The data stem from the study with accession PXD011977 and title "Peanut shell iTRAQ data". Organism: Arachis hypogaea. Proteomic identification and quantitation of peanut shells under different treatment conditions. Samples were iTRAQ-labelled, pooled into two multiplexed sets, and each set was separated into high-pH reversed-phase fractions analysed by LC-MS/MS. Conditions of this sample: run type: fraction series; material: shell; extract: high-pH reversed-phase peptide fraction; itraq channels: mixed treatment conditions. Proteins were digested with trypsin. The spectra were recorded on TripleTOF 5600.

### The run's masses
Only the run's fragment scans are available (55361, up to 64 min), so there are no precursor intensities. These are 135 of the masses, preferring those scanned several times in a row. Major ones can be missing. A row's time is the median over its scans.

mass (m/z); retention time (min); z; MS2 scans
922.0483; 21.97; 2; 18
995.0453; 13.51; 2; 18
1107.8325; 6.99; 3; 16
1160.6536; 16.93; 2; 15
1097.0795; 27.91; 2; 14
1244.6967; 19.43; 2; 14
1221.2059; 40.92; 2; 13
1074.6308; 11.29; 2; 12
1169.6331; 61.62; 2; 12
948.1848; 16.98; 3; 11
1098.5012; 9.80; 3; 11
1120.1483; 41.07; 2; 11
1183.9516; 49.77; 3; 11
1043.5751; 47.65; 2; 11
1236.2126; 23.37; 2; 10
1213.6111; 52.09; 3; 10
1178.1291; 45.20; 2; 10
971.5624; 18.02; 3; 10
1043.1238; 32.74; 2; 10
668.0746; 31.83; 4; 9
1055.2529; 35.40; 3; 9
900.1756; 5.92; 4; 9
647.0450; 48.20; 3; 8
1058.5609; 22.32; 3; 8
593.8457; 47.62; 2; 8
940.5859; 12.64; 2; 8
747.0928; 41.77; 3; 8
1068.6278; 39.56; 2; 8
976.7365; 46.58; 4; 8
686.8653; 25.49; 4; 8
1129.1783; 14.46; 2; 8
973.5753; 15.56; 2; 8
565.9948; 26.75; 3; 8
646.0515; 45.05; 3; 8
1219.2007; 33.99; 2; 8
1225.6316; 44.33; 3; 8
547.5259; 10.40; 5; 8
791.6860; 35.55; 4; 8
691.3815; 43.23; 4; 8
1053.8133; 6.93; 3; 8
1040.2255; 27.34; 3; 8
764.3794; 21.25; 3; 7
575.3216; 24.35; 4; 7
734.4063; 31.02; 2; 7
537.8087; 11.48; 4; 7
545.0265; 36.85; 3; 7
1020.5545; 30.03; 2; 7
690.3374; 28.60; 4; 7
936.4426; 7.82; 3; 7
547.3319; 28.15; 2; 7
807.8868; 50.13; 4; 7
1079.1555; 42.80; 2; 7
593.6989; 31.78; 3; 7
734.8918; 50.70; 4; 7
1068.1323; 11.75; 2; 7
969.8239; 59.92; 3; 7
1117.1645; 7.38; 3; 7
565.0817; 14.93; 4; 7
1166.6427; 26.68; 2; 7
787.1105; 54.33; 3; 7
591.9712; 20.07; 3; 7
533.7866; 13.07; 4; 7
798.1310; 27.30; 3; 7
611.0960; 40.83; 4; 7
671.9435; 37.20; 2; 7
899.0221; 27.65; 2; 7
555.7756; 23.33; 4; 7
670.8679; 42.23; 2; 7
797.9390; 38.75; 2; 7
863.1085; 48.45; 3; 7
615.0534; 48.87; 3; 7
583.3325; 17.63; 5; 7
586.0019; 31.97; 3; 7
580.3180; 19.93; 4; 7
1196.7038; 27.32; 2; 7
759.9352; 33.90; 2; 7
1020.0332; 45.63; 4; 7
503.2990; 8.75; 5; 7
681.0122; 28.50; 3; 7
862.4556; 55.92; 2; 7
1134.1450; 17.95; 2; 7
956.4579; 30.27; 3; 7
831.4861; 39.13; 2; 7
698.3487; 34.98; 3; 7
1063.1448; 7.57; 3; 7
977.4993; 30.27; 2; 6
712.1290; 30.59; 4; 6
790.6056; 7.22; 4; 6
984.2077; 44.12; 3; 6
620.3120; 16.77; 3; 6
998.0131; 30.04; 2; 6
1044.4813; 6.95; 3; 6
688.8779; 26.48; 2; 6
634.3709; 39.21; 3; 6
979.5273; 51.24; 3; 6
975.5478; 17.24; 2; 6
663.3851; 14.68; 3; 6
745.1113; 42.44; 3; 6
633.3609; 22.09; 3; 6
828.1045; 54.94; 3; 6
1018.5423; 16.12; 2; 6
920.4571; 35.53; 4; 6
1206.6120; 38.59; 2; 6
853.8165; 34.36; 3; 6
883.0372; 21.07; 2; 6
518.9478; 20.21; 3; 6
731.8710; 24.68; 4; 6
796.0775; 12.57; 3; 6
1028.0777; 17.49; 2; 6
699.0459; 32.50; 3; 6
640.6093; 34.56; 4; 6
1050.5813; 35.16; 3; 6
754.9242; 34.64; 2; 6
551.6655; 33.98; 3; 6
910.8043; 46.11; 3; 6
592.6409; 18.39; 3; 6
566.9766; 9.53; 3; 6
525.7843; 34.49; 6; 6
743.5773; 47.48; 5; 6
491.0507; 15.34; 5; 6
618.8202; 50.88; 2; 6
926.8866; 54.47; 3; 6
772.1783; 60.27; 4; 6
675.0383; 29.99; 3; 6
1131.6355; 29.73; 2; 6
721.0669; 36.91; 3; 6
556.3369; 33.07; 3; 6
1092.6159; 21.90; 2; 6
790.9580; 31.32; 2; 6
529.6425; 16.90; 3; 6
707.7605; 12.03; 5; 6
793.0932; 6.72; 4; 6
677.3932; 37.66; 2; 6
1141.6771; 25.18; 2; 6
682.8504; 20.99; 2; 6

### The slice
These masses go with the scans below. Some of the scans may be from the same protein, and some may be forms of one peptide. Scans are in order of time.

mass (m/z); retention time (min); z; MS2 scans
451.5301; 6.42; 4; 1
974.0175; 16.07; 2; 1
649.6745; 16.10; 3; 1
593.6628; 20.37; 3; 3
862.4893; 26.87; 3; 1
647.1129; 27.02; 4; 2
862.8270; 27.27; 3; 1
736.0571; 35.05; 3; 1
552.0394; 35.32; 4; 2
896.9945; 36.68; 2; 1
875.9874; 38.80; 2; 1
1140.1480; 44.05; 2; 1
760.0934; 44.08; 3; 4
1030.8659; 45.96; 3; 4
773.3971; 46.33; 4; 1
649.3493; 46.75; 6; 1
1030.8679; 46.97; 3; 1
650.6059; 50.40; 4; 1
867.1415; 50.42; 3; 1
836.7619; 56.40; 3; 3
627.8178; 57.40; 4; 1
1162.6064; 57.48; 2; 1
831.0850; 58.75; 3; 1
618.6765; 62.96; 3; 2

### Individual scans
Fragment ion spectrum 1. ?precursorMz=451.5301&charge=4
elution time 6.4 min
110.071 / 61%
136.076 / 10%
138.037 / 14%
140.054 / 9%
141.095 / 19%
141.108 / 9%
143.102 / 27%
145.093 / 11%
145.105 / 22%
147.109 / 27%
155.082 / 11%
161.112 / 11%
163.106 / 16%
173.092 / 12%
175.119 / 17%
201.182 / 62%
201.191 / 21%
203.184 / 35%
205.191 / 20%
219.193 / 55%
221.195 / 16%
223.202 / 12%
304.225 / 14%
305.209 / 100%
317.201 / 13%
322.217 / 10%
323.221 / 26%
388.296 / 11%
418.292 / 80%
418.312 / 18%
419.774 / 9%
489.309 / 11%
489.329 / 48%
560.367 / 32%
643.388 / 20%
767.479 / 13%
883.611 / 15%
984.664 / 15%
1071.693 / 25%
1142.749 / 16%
Fragment annotation:
305.209 whole tag
418.292 b1+
489.329 b2+
560.367 b3+
883.611 y2+
984.664 y3+
1071.693 y4+
1142.749 y5+
Matches:
- [iTRAQ8plex]-IAATASTK[iTRAQ8plex]K[iTRAQ8plex], probability 99%
Source protein: Enoyl reductase (ER) domain-containing protein (Ahy_B06g085054, A0A444YTE4)

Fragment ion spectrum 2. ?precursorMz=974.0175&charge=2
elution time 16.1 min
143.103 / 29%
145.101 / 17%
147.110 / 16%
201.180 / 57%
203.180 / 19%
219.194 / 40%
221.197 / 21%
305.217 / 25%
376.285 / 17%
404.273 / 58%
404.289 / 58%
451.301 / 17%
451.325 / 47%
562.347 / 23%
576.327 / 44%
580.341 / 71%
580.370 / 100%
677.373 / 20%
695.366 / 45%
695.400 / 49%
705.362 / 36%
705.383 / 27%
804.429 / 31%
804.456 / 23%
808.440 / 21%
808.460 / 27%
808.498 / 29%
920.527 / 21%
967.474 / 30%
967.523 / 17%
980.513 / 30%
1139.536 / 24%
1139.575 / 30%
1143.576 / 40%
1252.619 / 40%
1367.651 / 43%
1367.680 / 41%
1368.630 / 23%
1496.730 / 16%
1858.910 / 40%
Fragment annotation:
376.285 a1+
404.289 b1+
451.325 y1+
562.347 y2-H2O+
576.327 b3+
580.370 y2+
677.373 y3-H2O+
695.400 y3+
705.362 b4+
804.429 b5+
808.460 y4+
967.523 b6+
980.513 y6+
1139.536 b8+
1143.576 y7+
1252.619 b9+
1367.651 b10+
1496.730 b11+
Matches:
- [iTRAQ8plex]-VGDEVYGDIN[Deamidated]EK[iTRAQ8plex], probability 98%
Source protein: a variant or close relative of Enoyl reductase (ER) domain-containing protein (Ahy_B06g085054, A0A444YTE4)

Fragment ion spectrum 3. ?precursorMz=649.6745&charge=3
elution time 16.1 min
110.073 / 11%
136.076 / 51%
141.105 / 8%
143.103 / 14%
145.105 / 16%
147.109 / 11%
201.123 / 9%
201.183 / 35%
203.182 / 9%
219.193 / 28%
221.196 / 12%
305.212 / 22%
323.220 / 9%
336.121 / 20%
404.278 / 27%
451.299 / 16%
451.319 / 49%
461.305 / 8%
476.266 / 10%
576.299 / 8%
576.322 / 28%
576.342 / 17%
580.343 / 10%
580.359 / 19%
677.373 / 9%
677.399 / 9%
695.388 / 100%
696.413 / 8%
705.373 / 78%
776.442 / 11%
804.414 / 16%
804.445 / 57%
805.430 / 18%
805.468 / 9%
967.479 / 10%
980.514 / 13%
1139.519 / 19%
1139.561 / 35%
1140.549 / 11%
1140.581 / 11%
The same neutral mass as scan 2, in a different charge state and at about the same time. The peaks in common include scan 2's b3+, b4+, b5+, b8+, y1+, y2+, y3+ and y6+.
Fragment annotation:
136.076 Imm-Y
305.212 whole tag
336.121 internal YGD
404.278 b1+
451.319 y1+
461.305 b2+
576.322 b3+
580.359 y2+
677.373 y3-H2O+
695.388 y3+
705.373 b4+
776.442 a5+
804.445 b5+
980.514 y6+
1139.561 b8+
Matches:
- [iTRAQ8plex]-VGDEVYGDIN[Deamidated]EK[iTRAQ8plex], probability 98%
Source protein: a variant or close relative of Enoyl reductase (ER) domain-containing protein (Ahy_B06g085054, A0A444YTE4)

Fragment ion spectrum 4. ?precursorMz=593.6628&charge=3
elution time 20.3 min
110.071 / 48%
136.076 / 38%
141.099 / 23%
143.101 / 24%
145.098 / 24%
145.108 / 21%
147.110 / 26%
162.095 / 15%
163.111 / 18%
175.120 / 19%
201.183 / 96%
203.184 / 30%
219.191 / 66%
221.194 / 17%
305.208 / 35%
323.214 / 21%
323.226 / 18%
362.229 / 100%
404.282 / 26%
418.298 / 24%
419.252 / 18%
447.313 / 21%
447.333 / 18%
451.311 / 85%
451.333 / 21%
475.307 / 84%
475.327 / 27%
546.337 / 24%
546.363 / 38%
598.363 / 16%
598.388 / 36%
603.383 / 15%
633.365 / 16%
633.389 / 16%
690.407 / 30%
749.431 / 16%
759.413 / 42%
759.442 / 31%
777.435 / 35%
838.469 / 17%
Fragment annotation:
362.229 b1+
451.311 y1+
475.327 b2+
546.363 b3+
598.388 y2+
633.389 b4+
690.407 b5+
759.442 b6-H2O+
777.435 b6+
838.469 y4-NH3+
Matches:
- [iTRAQ8plex]-GIASGSFQEFK[iTRAQ8plex], probability 99%
Source protein: EndoU domain-containing protein (Ahy_A01g003060, A0A445ESH5)

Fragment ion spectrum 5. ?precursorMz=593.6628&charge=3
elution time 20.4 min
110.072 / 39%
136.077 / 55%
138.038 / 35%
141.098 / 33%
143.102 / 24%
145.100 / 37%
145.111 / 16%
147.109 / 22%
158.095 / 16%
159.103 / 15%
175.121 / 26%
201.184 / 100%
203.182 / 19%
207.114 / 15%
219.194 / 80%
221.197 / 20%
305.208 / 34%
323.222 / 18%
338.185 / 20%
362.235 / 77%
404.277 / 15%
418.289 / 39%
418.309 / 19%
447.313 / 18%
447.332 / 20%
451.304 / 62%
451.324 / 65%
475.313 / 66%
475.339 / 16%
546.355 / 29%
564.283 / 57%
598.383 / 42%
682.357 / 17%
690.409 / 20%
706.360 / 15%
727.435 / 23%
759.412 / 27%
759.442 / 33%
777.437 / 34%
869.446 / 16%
Same precursor as scan 4 and at about the same time. The peaks in common include scan 4's b1+, b3+, b5+, b6+ and y2+.
Fragment annotation:
362.235 b1+
451.324 y1+
475.313 b2+
546.355 b3+
598.383 y2+
690.409 b5+
727.435 y3+
759.442 b6-H2O+
777.437 b6+
Matches:
- [iTRAQ8plex]-GIASGSFQEFK[iTRAQ8plex], probability 99%
Source protein: EndoU domain-containing protein (Ahy_A01g003060, A0A445ESH5)

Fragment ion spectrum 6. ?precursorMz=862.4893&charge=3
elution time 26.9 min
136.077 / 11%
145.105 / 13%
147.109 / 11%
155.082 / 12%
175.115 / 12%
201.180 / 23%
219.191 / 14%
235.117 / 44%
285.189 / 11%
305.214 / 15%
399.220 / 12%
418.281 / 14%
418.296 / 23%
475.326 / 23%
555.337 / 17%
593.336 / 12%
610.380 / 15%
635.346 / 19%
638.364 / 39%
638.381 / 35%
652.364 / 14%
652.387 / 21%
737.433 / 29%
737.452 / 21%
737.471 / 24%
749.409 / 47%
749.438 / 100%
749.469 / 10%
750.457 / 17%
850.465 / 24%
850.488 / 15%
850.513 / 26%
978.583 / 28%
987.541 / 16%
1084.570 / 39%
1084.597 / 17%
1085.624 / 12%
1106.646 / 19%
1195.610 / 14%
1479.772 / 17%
Fragment annotation:
136.077 Imm-Y
155.082 internal PG
305.214 whole tag
418.296 b1+
475.326 b2+
610.380 a3+
635.346 y6-NH3+
638.381 b3+
652.387 y6+
737.452 b4+
749.438 y7+
850.488 y8+
978.583 b6+
987.541 y9+
1084.597 y10+
1106.646 b7+
1195.610 y11-NH3+
Matches:
- [iTRAQ8plex]-IGYVLQQPGLQPHTPPPPVSR, probability 99%
Source protein: RRM domain-containing protein (Ahy_B06g083302, A0A444YPK0)

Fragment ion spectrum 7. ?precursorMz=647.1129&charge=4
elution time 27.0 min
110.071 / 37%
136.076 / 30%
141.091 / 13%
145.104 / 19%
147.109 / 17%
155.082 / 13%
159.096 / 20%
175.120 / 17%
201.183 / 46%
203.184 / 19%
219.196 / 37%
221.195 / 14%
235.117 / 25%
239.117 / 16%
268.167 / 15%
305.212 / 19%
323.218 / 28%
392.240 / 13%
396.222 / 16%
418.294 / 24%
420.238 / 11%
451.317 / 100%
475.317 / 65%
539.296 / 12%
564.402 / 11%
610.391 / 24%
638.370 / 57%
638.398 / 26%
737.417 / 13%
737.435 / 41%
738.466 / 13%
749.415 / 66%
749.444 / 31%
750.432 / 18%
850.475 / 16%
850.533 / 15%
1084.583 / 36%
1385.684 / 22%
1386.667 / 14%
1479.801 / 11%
The same neutral mass as scan 6, at another charge and at about the same time. Recurring here: scan 6's b1+, b2+, b3+, b4+, y8+ and y10+.
Fragment annotation:
110.071 Imm-H
136.076 Imm-Y
175.120 y1+
268.167 internal PGL
305.212 whole tag
396.222 internal QPGL
418.294 b1+
475.317 b2+
610.391 a3+
638.370 b3+
737.435 b4+
850.475 y8+
850.533 b5+
1084.583 y10+
1479.801 y14+
Matches:
- [iTRAQ8plex]-IGYVLQQPGLQPHTPPPPVSR, probability 99%
Source protein: RRM domain-containing protein (Ahy_B06g083302, A0A444YPK0)

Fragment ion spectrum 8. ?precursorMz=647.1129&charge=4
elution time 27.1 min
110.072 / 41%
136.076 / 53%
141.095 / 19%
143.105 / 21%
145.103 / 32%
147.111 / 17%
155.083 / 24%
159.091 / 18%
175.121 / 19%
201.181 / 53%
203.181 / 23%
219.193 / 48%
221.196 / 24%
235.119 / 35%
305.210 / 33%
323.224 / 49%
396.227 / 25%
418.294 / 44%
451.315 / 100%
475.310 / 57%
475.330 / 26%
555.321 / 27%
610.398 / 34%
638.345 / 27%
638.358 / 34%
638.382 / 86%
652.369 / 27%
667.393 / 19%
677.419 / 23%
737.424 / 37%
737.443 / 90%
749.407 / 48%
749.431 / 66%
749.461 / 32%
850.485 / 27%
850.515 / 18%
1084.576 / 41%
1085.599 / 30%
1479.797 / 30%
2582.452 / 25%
Same precursor as scan 7 and at about the same time. Recurring here: that scan's b2+, b3+, b4+, b5+, y1+, y8+, y10+ and y14+.
Fragment annotation:
110.072 Imm-H
136.076 Imm-Y
175.121 y1+
235.119 internal PH
305.210 whole tag
418.294 b1+
475.310 b2+
555.321 y5+
610.398 a3+
638.382 b3+
652.369 y6+
737.443 b4+
749.431 y7+
850.485 y8+
850.515 b5+
1084.576 y10+
1479.797 y14+
Matches:
- [iTRAQ8plex]-IGYVLQQPGLQPHTPPPPVSR, probability 99%
Source protein: RRM domain-containing protein (Ahy_B06g083302, A0A444YPK0)

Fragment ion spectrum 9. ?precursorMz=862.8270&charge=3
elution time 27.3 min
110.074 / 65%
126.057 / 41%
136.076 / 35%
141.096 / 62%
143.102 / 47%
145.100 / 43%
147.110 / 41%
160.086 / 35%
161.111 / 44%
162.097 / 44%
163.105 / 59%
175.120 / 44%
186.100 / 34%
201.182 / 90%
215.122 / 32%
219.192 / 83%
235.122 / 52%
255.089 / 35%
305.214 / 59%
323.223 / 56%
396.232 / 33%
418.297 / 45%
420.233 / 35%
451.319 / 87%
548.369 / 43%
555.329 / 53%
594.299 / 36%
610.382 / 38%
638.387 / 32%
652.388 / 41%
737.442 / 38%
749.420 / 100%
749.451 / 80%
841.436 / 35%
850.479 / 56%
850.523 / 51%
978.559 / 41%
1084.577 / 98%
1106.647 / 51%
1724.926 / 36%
Fragment annotation:
110.074 Imm-H
136.076 Imm-Y
175.120 y1+
305.214 whole tag
418.297 b1+
555.329 y5+
610.382 a3+
638.387 b3+
652.388 y6+
737.442 b4+
749.420 y7+
850.479 y8+
850.523 b5+
1084.577 y10+
1106.647 b7+
Matches:
- [iTRAQ8plex]-IGYVLQQPGLQPHTPPPPVSR isolated at M+1, probability 95%
Source protein: RRM domain-containing protein (Ahy_B06g083302, A0A444YPK0)

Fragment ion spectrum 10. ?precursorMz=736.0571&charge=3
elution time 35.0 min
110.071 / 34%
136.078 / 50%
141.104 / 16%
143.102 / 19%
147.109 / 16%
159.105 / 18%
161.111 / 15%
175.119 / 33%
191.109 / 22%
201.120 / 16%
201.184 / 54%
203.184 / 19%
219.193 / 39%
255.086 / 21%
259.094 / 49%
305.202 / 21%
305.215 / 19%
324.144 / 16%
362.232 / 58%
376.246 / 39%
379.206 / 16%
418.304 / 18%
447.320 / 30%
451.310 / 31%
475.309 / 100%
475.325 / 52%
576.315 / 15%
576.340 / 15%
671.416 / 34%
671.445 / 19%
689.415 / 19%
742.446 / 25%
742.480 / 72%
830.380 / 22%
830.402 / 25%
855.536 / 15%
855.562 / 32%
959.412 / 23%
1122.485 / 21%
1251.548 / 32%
Fragment annotation:
110.071 Imm-H
136.078 Imm-Y
175.119 y1+
305.215 whole tag
362.232 b1+
379.206 y3+
447.320 a2+
475.325 b2+
671.445 b4+
742.480 b5+
830.380 y7+
855.562 b6+
1122.485 y9+
1251.548 y10+
Matches:
- [iTRAQ8plex]-GLPVALVEYEGEQHGFR isolated at M+1, probability 99%
Source protein: Peptidase S9 prolyl oligopeptidase catalytic domain-containing protein (Ahy_B01g052352, A0A445AP73)

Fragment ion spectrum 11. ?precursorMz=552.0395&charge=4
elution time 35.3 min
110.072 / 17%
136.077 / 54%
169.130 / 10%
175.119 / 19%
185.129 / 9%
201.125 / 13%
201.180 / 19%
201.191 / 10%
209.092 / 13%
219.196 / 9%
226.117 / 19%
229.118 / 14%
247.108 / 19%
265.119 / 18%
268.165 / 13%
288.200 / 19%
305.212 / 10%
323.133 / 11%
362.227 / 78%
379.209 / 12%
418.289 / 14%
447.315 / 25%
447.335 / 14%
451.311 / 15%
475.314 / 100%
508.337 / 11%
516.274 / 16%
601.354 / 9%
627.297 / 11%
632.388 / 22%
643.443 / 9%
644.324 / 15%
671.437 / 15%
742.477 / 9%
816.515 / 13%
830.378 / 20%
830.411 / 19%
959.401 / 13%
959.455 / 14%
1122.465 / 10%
Fragment annotation:
110.072 Imm-H
136.077 Imm-Y
175.119 y1+
185.129 internal AL
201.125 internal VE-CO
229.118 internal VE
268.165 internal PVA
305.212 whole tag
379.209 y3+
447.315 a2+
475.314 b2+
516.274 y4+
627.297 y5-NH3+
643.443 a4+
644.324 y5+
671.437 b4+
742.477 b5+
830.378 y7+
Matches:
- [iTRAQ8plex]-GLPVALVEYEGEQHGFR, probability 99%
Source protein: Peptidase S9 prolyl oligopeptidase catalytic domain-containing protein (Ahy_B01g052352, A0A445AP73)

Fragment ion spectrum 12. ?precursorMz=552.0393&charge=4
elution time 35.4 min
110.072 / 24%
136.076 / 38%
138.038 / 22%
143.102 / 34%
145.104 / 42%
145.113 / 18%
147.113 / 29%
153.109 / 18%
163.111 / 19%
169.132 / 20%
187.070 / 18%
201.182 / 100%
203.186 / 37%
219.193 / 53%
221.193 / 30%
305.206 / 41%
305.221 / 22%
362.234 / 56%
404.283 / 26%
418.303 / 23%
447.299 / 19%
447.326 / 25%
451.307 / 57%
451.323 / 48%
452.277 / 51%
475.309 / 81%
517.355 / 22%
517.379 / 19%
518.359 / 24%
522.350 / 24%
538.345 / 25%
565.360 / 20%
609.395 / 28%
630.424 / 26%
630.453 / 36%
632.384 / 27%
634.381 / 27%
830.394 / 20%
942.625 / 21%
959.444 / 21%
Fragment annotation:
110.072 Imm-H
136.076 Imm-Y
362.234 b1+
447.326 a2+
475.309 b2+
830.394 y7+
959.444 y8+
Matches:
- [iTRAQ8plex]-GLPVALVEYEGEQHGFR, probability 60%
- something unlisted, probability 40%
Source protein: Peptidase S9 prolyl oligopeptidase catalytic domain-containing protein (Ahy_B01g052352, A0A445AP73), if the peptide is right

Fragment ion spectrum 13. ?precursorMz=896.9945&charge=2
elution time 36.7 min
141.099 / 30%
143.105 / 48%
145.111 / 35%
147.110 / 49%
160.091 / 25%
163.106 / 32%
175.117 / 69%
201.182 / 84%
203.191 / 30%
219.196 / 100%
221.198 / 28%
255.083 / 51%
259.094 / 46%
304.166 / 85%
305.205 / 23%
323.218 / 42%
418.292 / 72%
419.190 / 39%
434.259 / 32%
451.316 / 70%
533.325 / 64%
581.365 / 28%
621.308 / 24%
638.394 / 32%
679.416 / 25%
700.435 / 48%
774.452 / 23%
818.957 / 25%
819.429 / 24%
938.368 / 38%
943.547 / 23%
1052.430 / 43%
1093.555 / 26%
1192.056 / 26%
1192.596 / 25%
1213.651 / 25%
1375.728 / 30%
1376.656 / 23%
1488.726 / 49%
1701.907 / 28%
Fragment annotation:
175.117 y1+
418.292 b1+
581.365 b2+
638.394 b3+
700.435 y6+
1093.555 b7+
1192.596 b8+
1488.726 b11-NH3+
Matches:
- [iTRAQ8plex]-IYGPDQN[Deamidated]VLEALR, probability 95%
Source protein: glucan endo-1,3-beta-D-glucosidase (Ahy_B06g080309, A0A444YHM1)

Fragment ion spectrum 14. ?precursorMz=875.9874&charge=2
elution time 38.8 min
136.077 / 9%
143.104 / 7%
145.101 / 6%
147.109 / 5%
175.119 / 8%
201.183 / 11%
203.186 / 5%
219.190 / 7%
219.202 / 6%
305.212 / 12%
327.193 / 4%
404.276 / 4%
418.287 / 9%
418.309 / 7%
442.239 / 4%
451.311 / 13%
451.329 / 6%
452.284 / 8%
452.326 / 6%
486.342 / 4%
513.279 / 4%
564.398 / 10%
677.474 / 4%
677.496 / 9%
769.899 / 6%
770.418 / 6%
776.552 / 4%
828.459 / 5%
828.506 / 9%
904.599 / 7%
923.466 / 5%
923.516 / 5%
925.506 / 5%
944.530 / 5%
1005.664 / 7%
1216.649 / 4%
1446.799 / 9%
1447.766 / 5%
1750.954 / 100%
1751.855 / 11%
Fragment annotation:
175.119 y1+
305.212 whole tag
452.284 b1+
486.342 y4+
828.506 y7+
923.466 b5+
925.506 y8-H2O+
Matches:
- [iTRAQ8plex]-FLQDN[Deamidated]NLDLVVR, probability 25%
- [iTRAQ8plex]-FLQDNNLDLVVR isolated at M+1, probability 20%
- [iTRAQ8plex]-FLQ[Deamidated]DNNLDLVVR, probability 10%
- something unlisted, probability 45%
Source protein: Serine/threonine-protein phosphatase 5 (Ahy_B07g088588, A0A444YEY2), if the peptide is right

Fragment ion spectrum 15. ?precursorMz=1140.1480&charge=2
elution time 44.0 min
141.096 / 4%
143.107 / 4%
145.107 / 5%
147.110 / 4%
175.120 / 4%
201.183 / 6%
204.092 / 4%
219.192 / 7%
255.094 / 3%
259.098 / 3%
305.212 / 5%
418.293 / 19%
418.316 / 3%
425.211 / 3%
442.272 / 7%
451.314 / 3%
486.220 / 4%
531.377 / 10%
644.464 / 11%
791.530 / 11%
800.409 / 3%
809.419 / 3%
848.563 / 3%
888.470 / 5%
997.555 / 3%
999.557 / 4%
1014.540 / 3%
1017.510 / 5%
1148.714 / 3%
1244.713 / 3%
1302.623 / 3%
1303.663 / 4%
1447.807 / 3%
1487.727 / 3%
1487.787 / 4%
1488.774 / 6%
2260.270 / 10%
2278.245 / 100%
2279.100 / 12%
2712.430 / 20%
Fragment annotation:
175.120 y1+
305.212 whole tag
418.293 b1+
442.272 y4+
531.377 b2+
644.464 b3+
791.530 b4+
848.563 b5+
888.470 y10+
1017.510 y11+
1148.714 b9+
1487.727 y17+
Matches:
- [iTRAQ8plex]-LILFGGATAIEGGSSSAPGIR isolated at M+1, probability 99%
Source protein: Serine/threonine-protein phosphatase (Ahy_A02g006024, A0A445E8Z0)

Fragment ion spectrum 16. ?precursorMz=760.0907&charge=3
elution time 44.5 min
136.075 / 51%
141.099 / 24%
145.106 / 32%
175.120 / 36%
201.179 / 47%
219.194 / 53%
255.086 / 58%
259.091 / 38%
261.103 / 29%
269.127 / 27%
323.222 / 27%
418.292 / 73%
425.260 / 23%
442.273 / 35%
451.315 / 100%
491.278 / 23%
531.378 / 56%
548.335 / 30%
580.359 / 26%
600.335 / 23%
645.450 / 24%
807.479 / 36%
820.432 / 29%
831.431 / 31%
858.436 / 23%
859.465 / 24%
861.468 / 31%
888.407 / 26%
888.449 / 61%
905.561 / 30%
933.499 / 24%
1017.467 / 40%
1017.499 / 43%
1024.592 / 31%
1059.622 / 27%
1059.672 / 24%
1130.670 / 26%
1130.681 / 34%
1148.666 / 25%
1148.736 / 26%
Fragment annotation:
175.120 y1+
418.292 b1+
442.273 y4+
531.378 b2+
600.335 y6+
831.431 y9+
888.449 y10+
905.561 b6+
1017.499 y11+
1130.681 b9-H2O+
Matches:
- [iTRAQ8plex]-LILFGGATAIEGGSSSAPGIR, probability 90%
Source protein: Serine/threonine-protein phosphatase (Ahy_A02g006024, A0A445E8Z0)

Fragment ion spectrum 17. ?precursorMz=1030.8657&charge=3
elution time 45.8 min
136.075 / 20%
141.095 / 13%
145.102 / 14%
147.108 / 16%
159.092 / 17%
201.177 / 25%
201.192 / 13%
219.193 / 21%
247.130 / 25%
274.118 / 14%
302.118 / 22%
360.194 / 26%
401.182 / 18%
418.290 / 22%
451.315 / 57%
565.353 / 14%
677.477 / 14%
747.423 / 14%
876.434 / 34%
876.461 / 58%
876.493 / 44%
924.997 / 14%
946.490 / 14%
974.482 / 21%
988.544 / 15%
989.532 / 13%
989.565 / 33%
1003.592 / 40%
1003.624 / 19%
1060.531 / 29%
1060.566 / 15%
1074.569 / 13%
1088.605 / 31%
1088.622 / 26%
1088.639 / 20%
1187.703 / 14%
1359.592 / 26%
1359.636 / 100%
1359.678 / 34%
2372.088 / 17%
Fragment annotation:
159.092 Imm-W
360.194 y3+
747.423 b6+
876.461 b7+
946.490 y9+
989.565 b8+
1060.531 y11+
1088.622 b9+
1187.703 b10+
1359.636 y14+
Matches:
- [iTRAQ8plex]-AGGGSLEIVVAETGWPSDGGVATSLDNAR, probability 90%
Source protein: glucan endo-1,3-beta-D-glucosidase (Ahy_B06g080309, A0A444YHM1)

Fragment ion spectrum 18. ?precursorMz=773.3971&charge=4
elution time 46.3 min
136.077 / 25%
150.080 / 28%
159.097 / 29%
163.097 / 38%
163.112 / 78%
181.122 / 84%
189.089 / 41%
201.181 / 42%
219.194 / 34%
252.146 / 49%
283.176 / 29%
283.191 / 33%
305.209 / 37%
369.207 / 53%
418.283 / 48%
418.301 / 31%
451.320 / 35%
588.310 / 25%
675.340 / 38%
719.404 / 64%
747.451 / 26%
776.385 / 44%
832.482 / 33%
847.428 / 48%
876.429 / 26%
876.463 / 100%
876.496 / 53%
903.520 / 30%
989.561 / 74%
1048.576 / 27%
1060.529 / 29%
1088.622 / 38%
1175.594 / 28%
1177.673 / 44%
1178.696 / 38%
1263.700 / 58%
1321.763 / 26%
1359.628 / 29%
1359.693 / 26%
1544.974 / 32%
The same neutral mass as scan 17, in a different charge state. Shared peaks include that scan's b7+, b8+, b9+, y11+ and y14+.
Fragment annotation:
305.209 whole tag
588.310 y5+
675.340 y6+
776.385 y7+
847.428 y8+
876.463 b7+
989.561 b8+
1060.529 y11+
1088.622 b9+
1359.628 y14+
Matches:
- [iTRAQ8plex]-AGGGSLEIVVAETGWPSDGGVATSLDNAR, probability 90%
Source protein: glucan endo-1,3-beta-D-glucosidase (Ahy_B06g080309, A0A444YHM1)

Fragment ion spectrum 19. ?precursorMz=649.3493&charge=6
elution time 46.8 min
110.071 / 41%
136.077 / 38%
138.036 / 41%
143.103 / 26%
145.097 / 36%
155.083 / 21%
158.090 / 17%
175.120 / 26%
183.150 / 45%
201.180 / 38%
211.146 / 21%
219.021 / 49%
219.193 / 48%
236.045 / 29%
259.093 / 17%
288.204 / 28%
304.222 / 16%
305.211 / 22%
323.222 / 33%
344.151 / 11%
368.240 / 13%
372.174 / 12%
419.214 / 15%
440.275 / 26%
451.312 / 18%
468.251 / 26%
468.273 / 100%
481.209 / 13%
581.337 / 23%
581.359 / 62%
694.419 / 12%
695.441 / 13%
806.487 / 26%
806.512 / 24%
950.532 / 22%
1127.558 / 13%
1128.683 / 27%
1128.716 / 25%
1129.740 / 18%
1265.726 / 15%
Fragment annotation: none made
Matches: none found

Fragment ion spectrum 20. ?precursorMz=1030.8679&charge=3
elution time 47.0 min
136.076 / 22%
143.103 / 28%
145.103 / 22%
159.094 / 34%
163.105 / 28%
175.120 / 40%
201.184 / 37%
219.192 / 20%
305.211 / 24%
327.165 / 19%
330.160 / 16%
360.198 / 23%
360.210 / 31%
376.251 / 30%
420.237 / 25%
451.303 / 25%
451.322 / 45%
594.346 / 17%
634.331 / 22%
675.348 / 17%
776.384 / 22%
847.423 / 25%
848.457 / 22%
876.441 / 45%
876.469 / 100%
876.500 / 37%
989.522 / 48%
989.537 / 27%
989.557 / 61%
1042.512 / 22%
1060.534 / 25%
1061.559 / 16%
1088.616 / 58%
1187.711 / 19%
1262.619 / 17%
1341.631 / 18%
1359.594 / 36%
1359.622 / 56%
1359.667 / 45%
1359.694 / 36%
Same precursor as scan 17. Recurring here: scan 17's b7+, b8+, b9+, b10+, y3+ and y11+.
Fragment annotation:
159.094 Imm-W
175.120 y1+
305.211 whole tag
360.198 y3+
376.251 b1+
675.348 y6+
776.384 y7+
847.423 y8+
876.469 b7+
989.557 b8+
1042.512 y11-H2O+
1060.534 y11+
1088.616 b9+
1187.711 b10+
1262.619 y13+
1341.631 y14-H2O+
1359.667 y14+
Matches:
- [iTRAQ8plex]-AGGGSLEIVVAETGWPSDGGVATSLDNAR, probability 90%
Source protein: glucan endo-1,3-beta-D-glucosidase (Ahy_B06g080309, A0A444YHM1)

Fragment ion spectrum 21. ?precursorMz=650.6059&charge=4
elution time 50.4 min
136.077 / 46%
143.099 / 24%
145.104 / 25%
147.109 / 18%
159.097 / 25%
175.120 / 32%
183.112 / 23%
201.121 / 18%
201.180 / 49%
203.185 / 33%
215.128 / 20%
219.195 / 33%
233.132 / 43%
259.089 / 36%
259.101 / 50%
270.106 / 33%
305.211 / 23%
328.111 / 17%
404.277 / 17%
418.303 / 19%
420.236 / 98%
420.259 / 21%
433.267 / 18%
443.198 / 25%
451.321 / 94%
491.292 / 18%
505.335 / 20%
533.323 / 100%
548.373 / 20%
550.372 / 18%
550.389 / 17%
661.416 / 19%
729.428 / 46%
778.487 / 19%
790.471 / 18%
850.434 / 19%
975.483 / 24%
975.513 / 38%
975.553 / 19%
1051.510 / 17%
Fragment annotation:
136.077 Imm-Y
305.211 whole tag
420.236 b1+
443.198 internal PVMD
451.321 y1+
505.335 a2+
533.323 b2+
550.389 y2+
661.416 y3-H2O+
778.487 y4+
975.513 b6+
Matches:
- [iTRAQ8plex]-DLPVMDITGSLDPYVEVK[iTRAQ8plex], probability 90%
Source protein: C2 domain-containing protein (Ahy_A03g015848, A0A445E1M6)

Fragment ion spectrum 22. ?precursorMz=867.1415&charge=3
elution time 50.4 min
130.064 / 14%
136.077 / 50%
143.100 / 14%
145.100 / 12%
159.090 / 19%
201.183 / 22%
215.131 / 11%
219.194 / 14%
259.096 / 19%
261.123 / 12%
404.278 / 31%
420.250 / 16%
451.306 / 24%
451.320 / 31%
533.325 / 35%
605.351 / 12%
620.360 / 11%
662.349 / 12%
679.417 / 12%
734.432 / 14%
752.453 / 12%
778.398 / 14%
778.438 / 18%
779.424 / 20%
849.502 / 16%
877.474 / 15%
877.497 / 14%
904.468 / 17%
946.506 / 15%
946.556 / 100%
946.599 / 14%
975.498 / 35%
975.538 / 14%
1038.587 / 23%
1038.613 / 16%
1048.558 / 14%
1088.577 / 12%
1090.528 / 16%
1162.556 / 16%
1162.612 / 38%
The same neutral mass as scan 21, in a different charge state and at about the same time. The peaks in common include that scan's b2+, b6+ and y1+.
Fragment annotation:
136.077 Imm-Y
451.320 y1+
533.325 b2+
679.417 y3+
975.498 b6+
1038.613 y6+
1088.577 b7+
Matches:
- [iTRAQ8plex]-DLPVMDITGSLDPYVEVK[iTRAQ8plex], probability 90%
Source protein: C2 domain-containing protein (Ahy_A03g015848, A0A445E1M6)

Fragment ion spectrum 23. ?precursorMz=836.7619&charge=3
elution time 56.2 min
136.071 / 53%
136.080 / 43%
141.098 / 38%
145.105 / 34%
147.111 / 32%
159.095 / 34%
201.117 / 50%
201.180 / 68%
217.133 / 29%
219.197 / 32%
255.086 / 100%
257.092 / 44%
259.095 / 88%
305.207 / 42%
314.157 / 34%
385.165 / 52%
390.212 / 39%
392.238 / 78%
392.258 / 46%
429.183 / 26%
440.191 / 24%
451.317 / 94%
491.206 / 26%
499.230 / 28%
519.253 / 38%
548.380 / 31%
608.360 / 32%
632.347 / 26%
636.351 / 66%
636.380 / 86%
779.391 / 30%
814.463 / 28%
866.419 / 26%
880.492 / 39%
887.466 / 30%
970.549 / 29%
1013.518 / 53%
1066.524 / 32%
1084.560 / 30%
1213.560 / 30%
Fragment annotation:
390.212 y3+
392.238 b1+
519.253 y4+
608.360 a3+
632.347 y5+
636.380 b3+
779.391 y6+
880.492 b5+
1013.518 y8+
1066.524 y9-H2O+
1084.560 y9+
Matches:
- [iTRAQ8plex]-SPFPFSQTVEAFSFLETNR, probability 90%
Source protein: Enoyl reductase (ER) domain-containing protein (Ahy_B06g085054, A0A444YTE4)

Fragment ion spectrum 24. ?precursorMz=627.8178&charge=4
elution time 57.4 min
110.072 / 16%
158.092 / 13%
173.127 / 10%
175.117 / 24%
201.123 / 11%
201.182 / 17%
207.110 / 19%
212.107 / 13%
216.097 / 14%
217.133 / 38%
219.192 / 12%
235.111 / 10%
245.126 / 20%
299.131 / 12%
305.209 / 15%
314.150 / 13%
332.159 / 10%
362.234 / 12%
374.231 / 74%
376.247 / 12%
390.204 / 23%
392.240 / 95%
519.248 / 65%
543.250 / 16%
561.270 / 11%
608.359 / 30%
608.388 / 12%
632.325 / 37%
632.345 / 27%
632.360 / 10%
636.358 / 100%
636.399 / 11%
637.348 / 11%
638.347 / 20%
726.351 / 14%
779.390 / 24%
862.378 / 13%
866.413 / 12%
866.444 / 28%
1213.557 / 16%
Same neutral mass as scan 23, in a different charge state. Shared peaks include scan 23's b1+, y3+, y4+ and y6+.
Fragment annotation:
158.092 y1-NH3+
173.127 internal TV-CO
175.117 y1+
201.123 internal TV
216.097 internal SQ
217.133 internal PF-CO
245.126 internal PF
305.209 whole tag
332.159 internal PFS
390.204 y3+
392.240 b1+
519.248 y4+
608.359 a3+
632.325 y5+
636.358 b3+
779.390 y6+
866.444 y7+
1213.557 y10+
Matches:
- [iTRAQ8plex]-SPFPFSQTVEAFSFLETNR, probability 90%
Source protein: Enoyl reductase (ER) domain-containing protein (Ahy_B06g085054, A0A444YTE4)

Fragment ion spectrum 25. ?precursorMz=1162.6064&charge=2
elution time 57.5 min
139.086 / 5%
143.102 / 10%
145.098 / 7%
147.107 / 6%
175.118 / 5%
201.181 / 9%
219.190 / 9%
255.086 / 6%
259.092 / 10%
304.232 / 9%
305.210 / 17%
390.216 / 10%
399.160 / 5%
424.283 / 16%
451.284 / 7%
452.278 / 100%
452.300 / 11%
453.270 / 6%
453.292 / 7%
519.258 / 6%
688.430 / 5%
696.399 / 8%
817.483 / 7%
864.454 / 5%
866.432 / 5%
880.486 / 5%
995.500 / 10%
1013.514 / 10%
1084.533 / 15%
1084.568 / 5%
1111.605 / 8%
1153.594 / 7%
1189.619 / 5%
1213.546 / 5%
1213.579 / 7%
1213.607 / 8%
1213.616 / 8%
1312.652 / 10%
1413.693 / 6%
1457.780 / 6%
Against scan 24, the neutral mass is about 184.04 Da lighter. Shared peaks include that scan's y1+, y7+ and y10+.
Fragment annotation:
175.118 y1+
305.210 whole tag
424.283 a1+
452.278 b1+
696.399 b3+
866.432 y7+
995.500 b6-NH3+
1013.514 y8+
1084.533 y9+
1111.605 b7+
1153.594 precursor-H2O++
1213.579 y10+
1312.652 y11+
1413.693 y12+
Matches:
- [iTRAQ8plex]-FPFSQTVEAFSFLETNR, probability 99%
Source protein: Enoyl reductase (ER) domain-containing protein (Ahy_B06g085054, A0A444YTE4)

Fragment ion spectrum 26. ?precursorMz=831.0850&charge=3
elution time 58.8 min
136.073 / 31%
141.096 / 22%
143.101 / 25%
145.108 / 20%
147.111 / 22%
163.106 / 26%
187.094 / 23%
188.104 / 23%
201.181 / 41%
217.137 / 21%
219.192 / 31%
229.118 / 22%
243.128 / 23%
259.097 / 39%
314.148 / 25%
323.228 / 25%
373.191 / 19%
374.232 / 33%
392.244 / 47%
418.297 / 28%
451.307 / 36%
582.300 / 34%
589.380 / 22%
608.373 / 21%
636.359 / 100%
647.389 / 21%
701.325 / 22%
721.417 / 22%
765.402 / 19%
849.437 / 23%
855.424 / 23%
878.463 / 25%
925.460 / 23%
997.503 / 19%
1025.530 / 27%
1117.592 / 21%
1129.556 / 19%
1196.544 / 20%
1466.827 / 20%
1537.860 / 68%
Fragment annotation: none made
Matches: unassigned

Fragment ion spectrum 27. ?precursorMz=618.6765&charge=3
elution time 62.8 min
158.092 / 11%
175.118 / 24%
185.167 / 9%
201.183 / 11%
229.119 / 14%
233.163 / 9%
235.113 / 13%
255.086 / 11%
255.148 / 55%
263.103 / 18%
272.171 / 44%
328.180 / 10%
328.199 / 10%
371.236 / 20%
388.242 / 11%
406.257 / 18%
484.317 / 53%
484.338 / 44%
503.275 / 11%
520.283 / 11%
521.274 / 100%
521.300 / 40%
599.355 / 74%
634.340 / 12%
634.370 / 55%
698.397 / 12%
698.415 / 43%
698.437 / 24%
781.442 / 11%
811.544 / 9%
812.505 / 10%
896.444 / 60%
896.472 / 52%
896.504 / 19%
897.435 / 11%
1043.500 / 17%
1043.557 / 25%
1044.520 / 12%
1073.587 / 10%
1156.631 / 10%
Fragment annotation:
158.092 y1-NH3+
175.118 y1+
229.119 internal DI
255.148 y2-NH3+
263.103 internal FD
272.171 y2+
371.236 y3+
406.257 b1+
484.317 y4+
503.275 b2-H2O+
599.355 y5+
634.370 b3+
698.415 y6+
781.442 b4+
896.472 b5+
1073.587 y9+
1156.631 b7+
Matches:
- [iTRAQ8plex]-TDIFDFLVDIVPR, probability 99%
Source protein: Core Histone H2A/H2B/H3 domain-containing protein (Ahy_B06g081073, A0A444YK53)

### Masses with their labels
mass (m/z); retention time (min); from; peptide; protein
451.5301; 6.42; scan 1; [iTRAQ8plex]-IAATASTK[iTRAQ8plex]K[iTRAQ8plex]; Enoyl reductase (ER) domain-containing protein (A0A444YTE4)
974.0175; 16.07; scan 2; [iTRAQ8plex]-VGDEVYGDIN[Deamidated]EK[iTRAQ8plex]; a variant or close relative of Enoyl reductase (ER) domain-containing protein (A0A444YTE4)
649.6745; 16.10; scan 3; [iTRAQ8plex]-VGDEVYGDIN[Deamidated]EK[iTRAQ8plex]; a variant or close relative of Enoyl reductase (ER) domain-containing protein (A0A444YTE4)
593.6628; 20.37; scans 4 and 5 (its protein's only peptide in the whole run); [iTRAQ8plex]-GIASGSFQEFK[iTRAQ8plex]; EndoU domain-containing protein (A0A445ESH5) (rests on one peptide)
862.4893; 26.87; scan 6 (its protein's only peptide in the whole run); [iTRAQ8plex]-IGYVLQQPGLQPHTPPPPVSR; RRM domain-containing protein (A0A444YPK0) (rests on one peptide)
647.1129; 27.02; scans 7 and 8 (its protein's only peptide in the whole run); [iTRAQ8plex]-IGYVLQQPGLQPHTPPPPVSR; RRM domain-containing protein (A0A444YPK0) (rests on one peptide)
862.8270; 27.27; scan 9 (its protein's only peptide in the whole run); [iTRAQ8plex]-IGYVLQQPGLQPHTPPPPVSR isolated at M+1; RRM domain-containing protein (A0A444YPK0) (rests on one peptide)
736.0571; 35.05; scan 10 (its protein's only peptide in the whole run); [iTRAQ8plex]-GLPVALVEYEGEQHGFR isolated at M+1; Peptidase S9 prolyl oligopeptidase catalytic domain-containing protein (A0A445AP73) (rests on one peptide)
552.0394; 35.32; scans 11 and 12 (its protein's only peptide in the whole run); [iTRAQ8plex]-GLPVALVEYEGEQHGFR; Peptidase S9 prolyl oligopeptidase catalytic domain-containing protein (A0A445AP73) (rests on one peptide)
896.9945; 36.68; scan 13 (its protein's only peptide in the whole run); [iTRAQ8plex]-IYGPDQN[Deamidated]VLEALR; glucan endo-1,3-beta-D-glucosidase (A0A444YHM1) (rests on one peptide)
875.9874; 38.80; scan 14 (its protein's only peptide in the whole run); [iTRAQ8plex]-FLQDN[Deamidated]NLDLVVR (only a guess); Serine/threonine-protein phosphatase 5 (A0A444YEY2), if the peptide is right (rests on one peptide)
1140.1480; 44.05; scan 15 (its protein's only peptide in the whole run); [iTRAQ8plex]-LILFGGATAIEGGSSSAPGIR isolated at M+1; Serine/threonine-protein phosphatase (A0A445E8Z0) (rests on one peptide)
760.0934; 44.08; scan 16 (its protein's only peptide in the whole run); [iTRAQ8plex]-LILFGGATAIEGGSSSAPGIR; Serine/threonine-protein phosphatase (A0A445E8Z0) (rests on one peptide)
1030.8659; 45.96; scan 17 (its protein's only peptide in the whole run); [iTRAQ8plex]-AGGGSLEIVVAETGWPSDGGVATSLDNAR; glucan endo-1,3-beta-D-glucosidase (A0A444YHM1) (rests on one peptide)
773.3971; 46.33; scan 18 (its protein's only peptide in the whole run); [iTRAQ8plex]-AGGGSLEIVVAETGWPSDGGVATSLDNAR; glucan endo-1,3-beta-D-glucosidase (A0A444YHM1) (rests on one peptide)
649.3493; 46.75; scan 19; unlabelled; -
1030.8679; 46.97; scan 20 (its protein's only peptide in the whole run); [iTRAQ8plex]-AGGGSLEIVVAETGWPSDGGVATSLDNAR; glucan endo-1,3-beta-D-glucosidase (A0A444YHM1) (rests on one peptide)
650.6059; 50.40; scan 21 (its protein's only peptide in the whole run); [iTRAQ8plex]-DLPVMDITGSLDPYVEVK[iTRAQ8plex]; C2 domain-containing protein (A0A445E1M6) (rests on one peptide)
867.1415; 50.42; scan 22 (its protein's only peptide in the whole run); [iTRAQ8plex]-DLPVMDITGSLDPYVEVK[iTRAQ8plex]; C2 domain-containing protein (A0A445E1M6) (rests on one peptide)
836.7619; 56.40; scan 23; [iTRAQ8plex]-SPFPFSQTVEAFSFLETNR; Enoyl reductase (ER) domain-containing protein (A0A444YTE4)
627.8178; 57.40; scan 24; [iTRAQ8plex]-SPFPFSQTVEAFSFLETNR; Enoyl reductase (ER) domain-containing protein (A0A444YTE4)
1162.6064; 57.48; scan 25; [iTRAQ8plex]-FPFSQTVEAFSFLETNR; Enoyl reductase (ER) domain-containing protein (A0A444YTE4)
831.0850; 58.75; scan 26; unlabelled; -
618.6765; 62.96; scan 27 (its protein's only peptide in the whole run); [iTRAQ8plex]-TDIFDFLVDIVPR; Core Histone H2A/H2B/H3 domain-containing protein (A0A444YK53) (rests on one peptide)

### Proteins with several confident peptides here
- Scans 1, 2, 3, 23, 24 and 25: 4 peptides of Enoyl reductase (ER) domain-containing protein (Ahy_B06g085054, A0A444YTE4) or of its close relatives.
- Scans 13, 17, 18 and 20: 2 peptides of glucan endo-1,3-beta-D-glucosidase (Ahy_B06g080309, A0A444YHM1). These scans cover residues 66-78 and 259-287 of its 350 residues.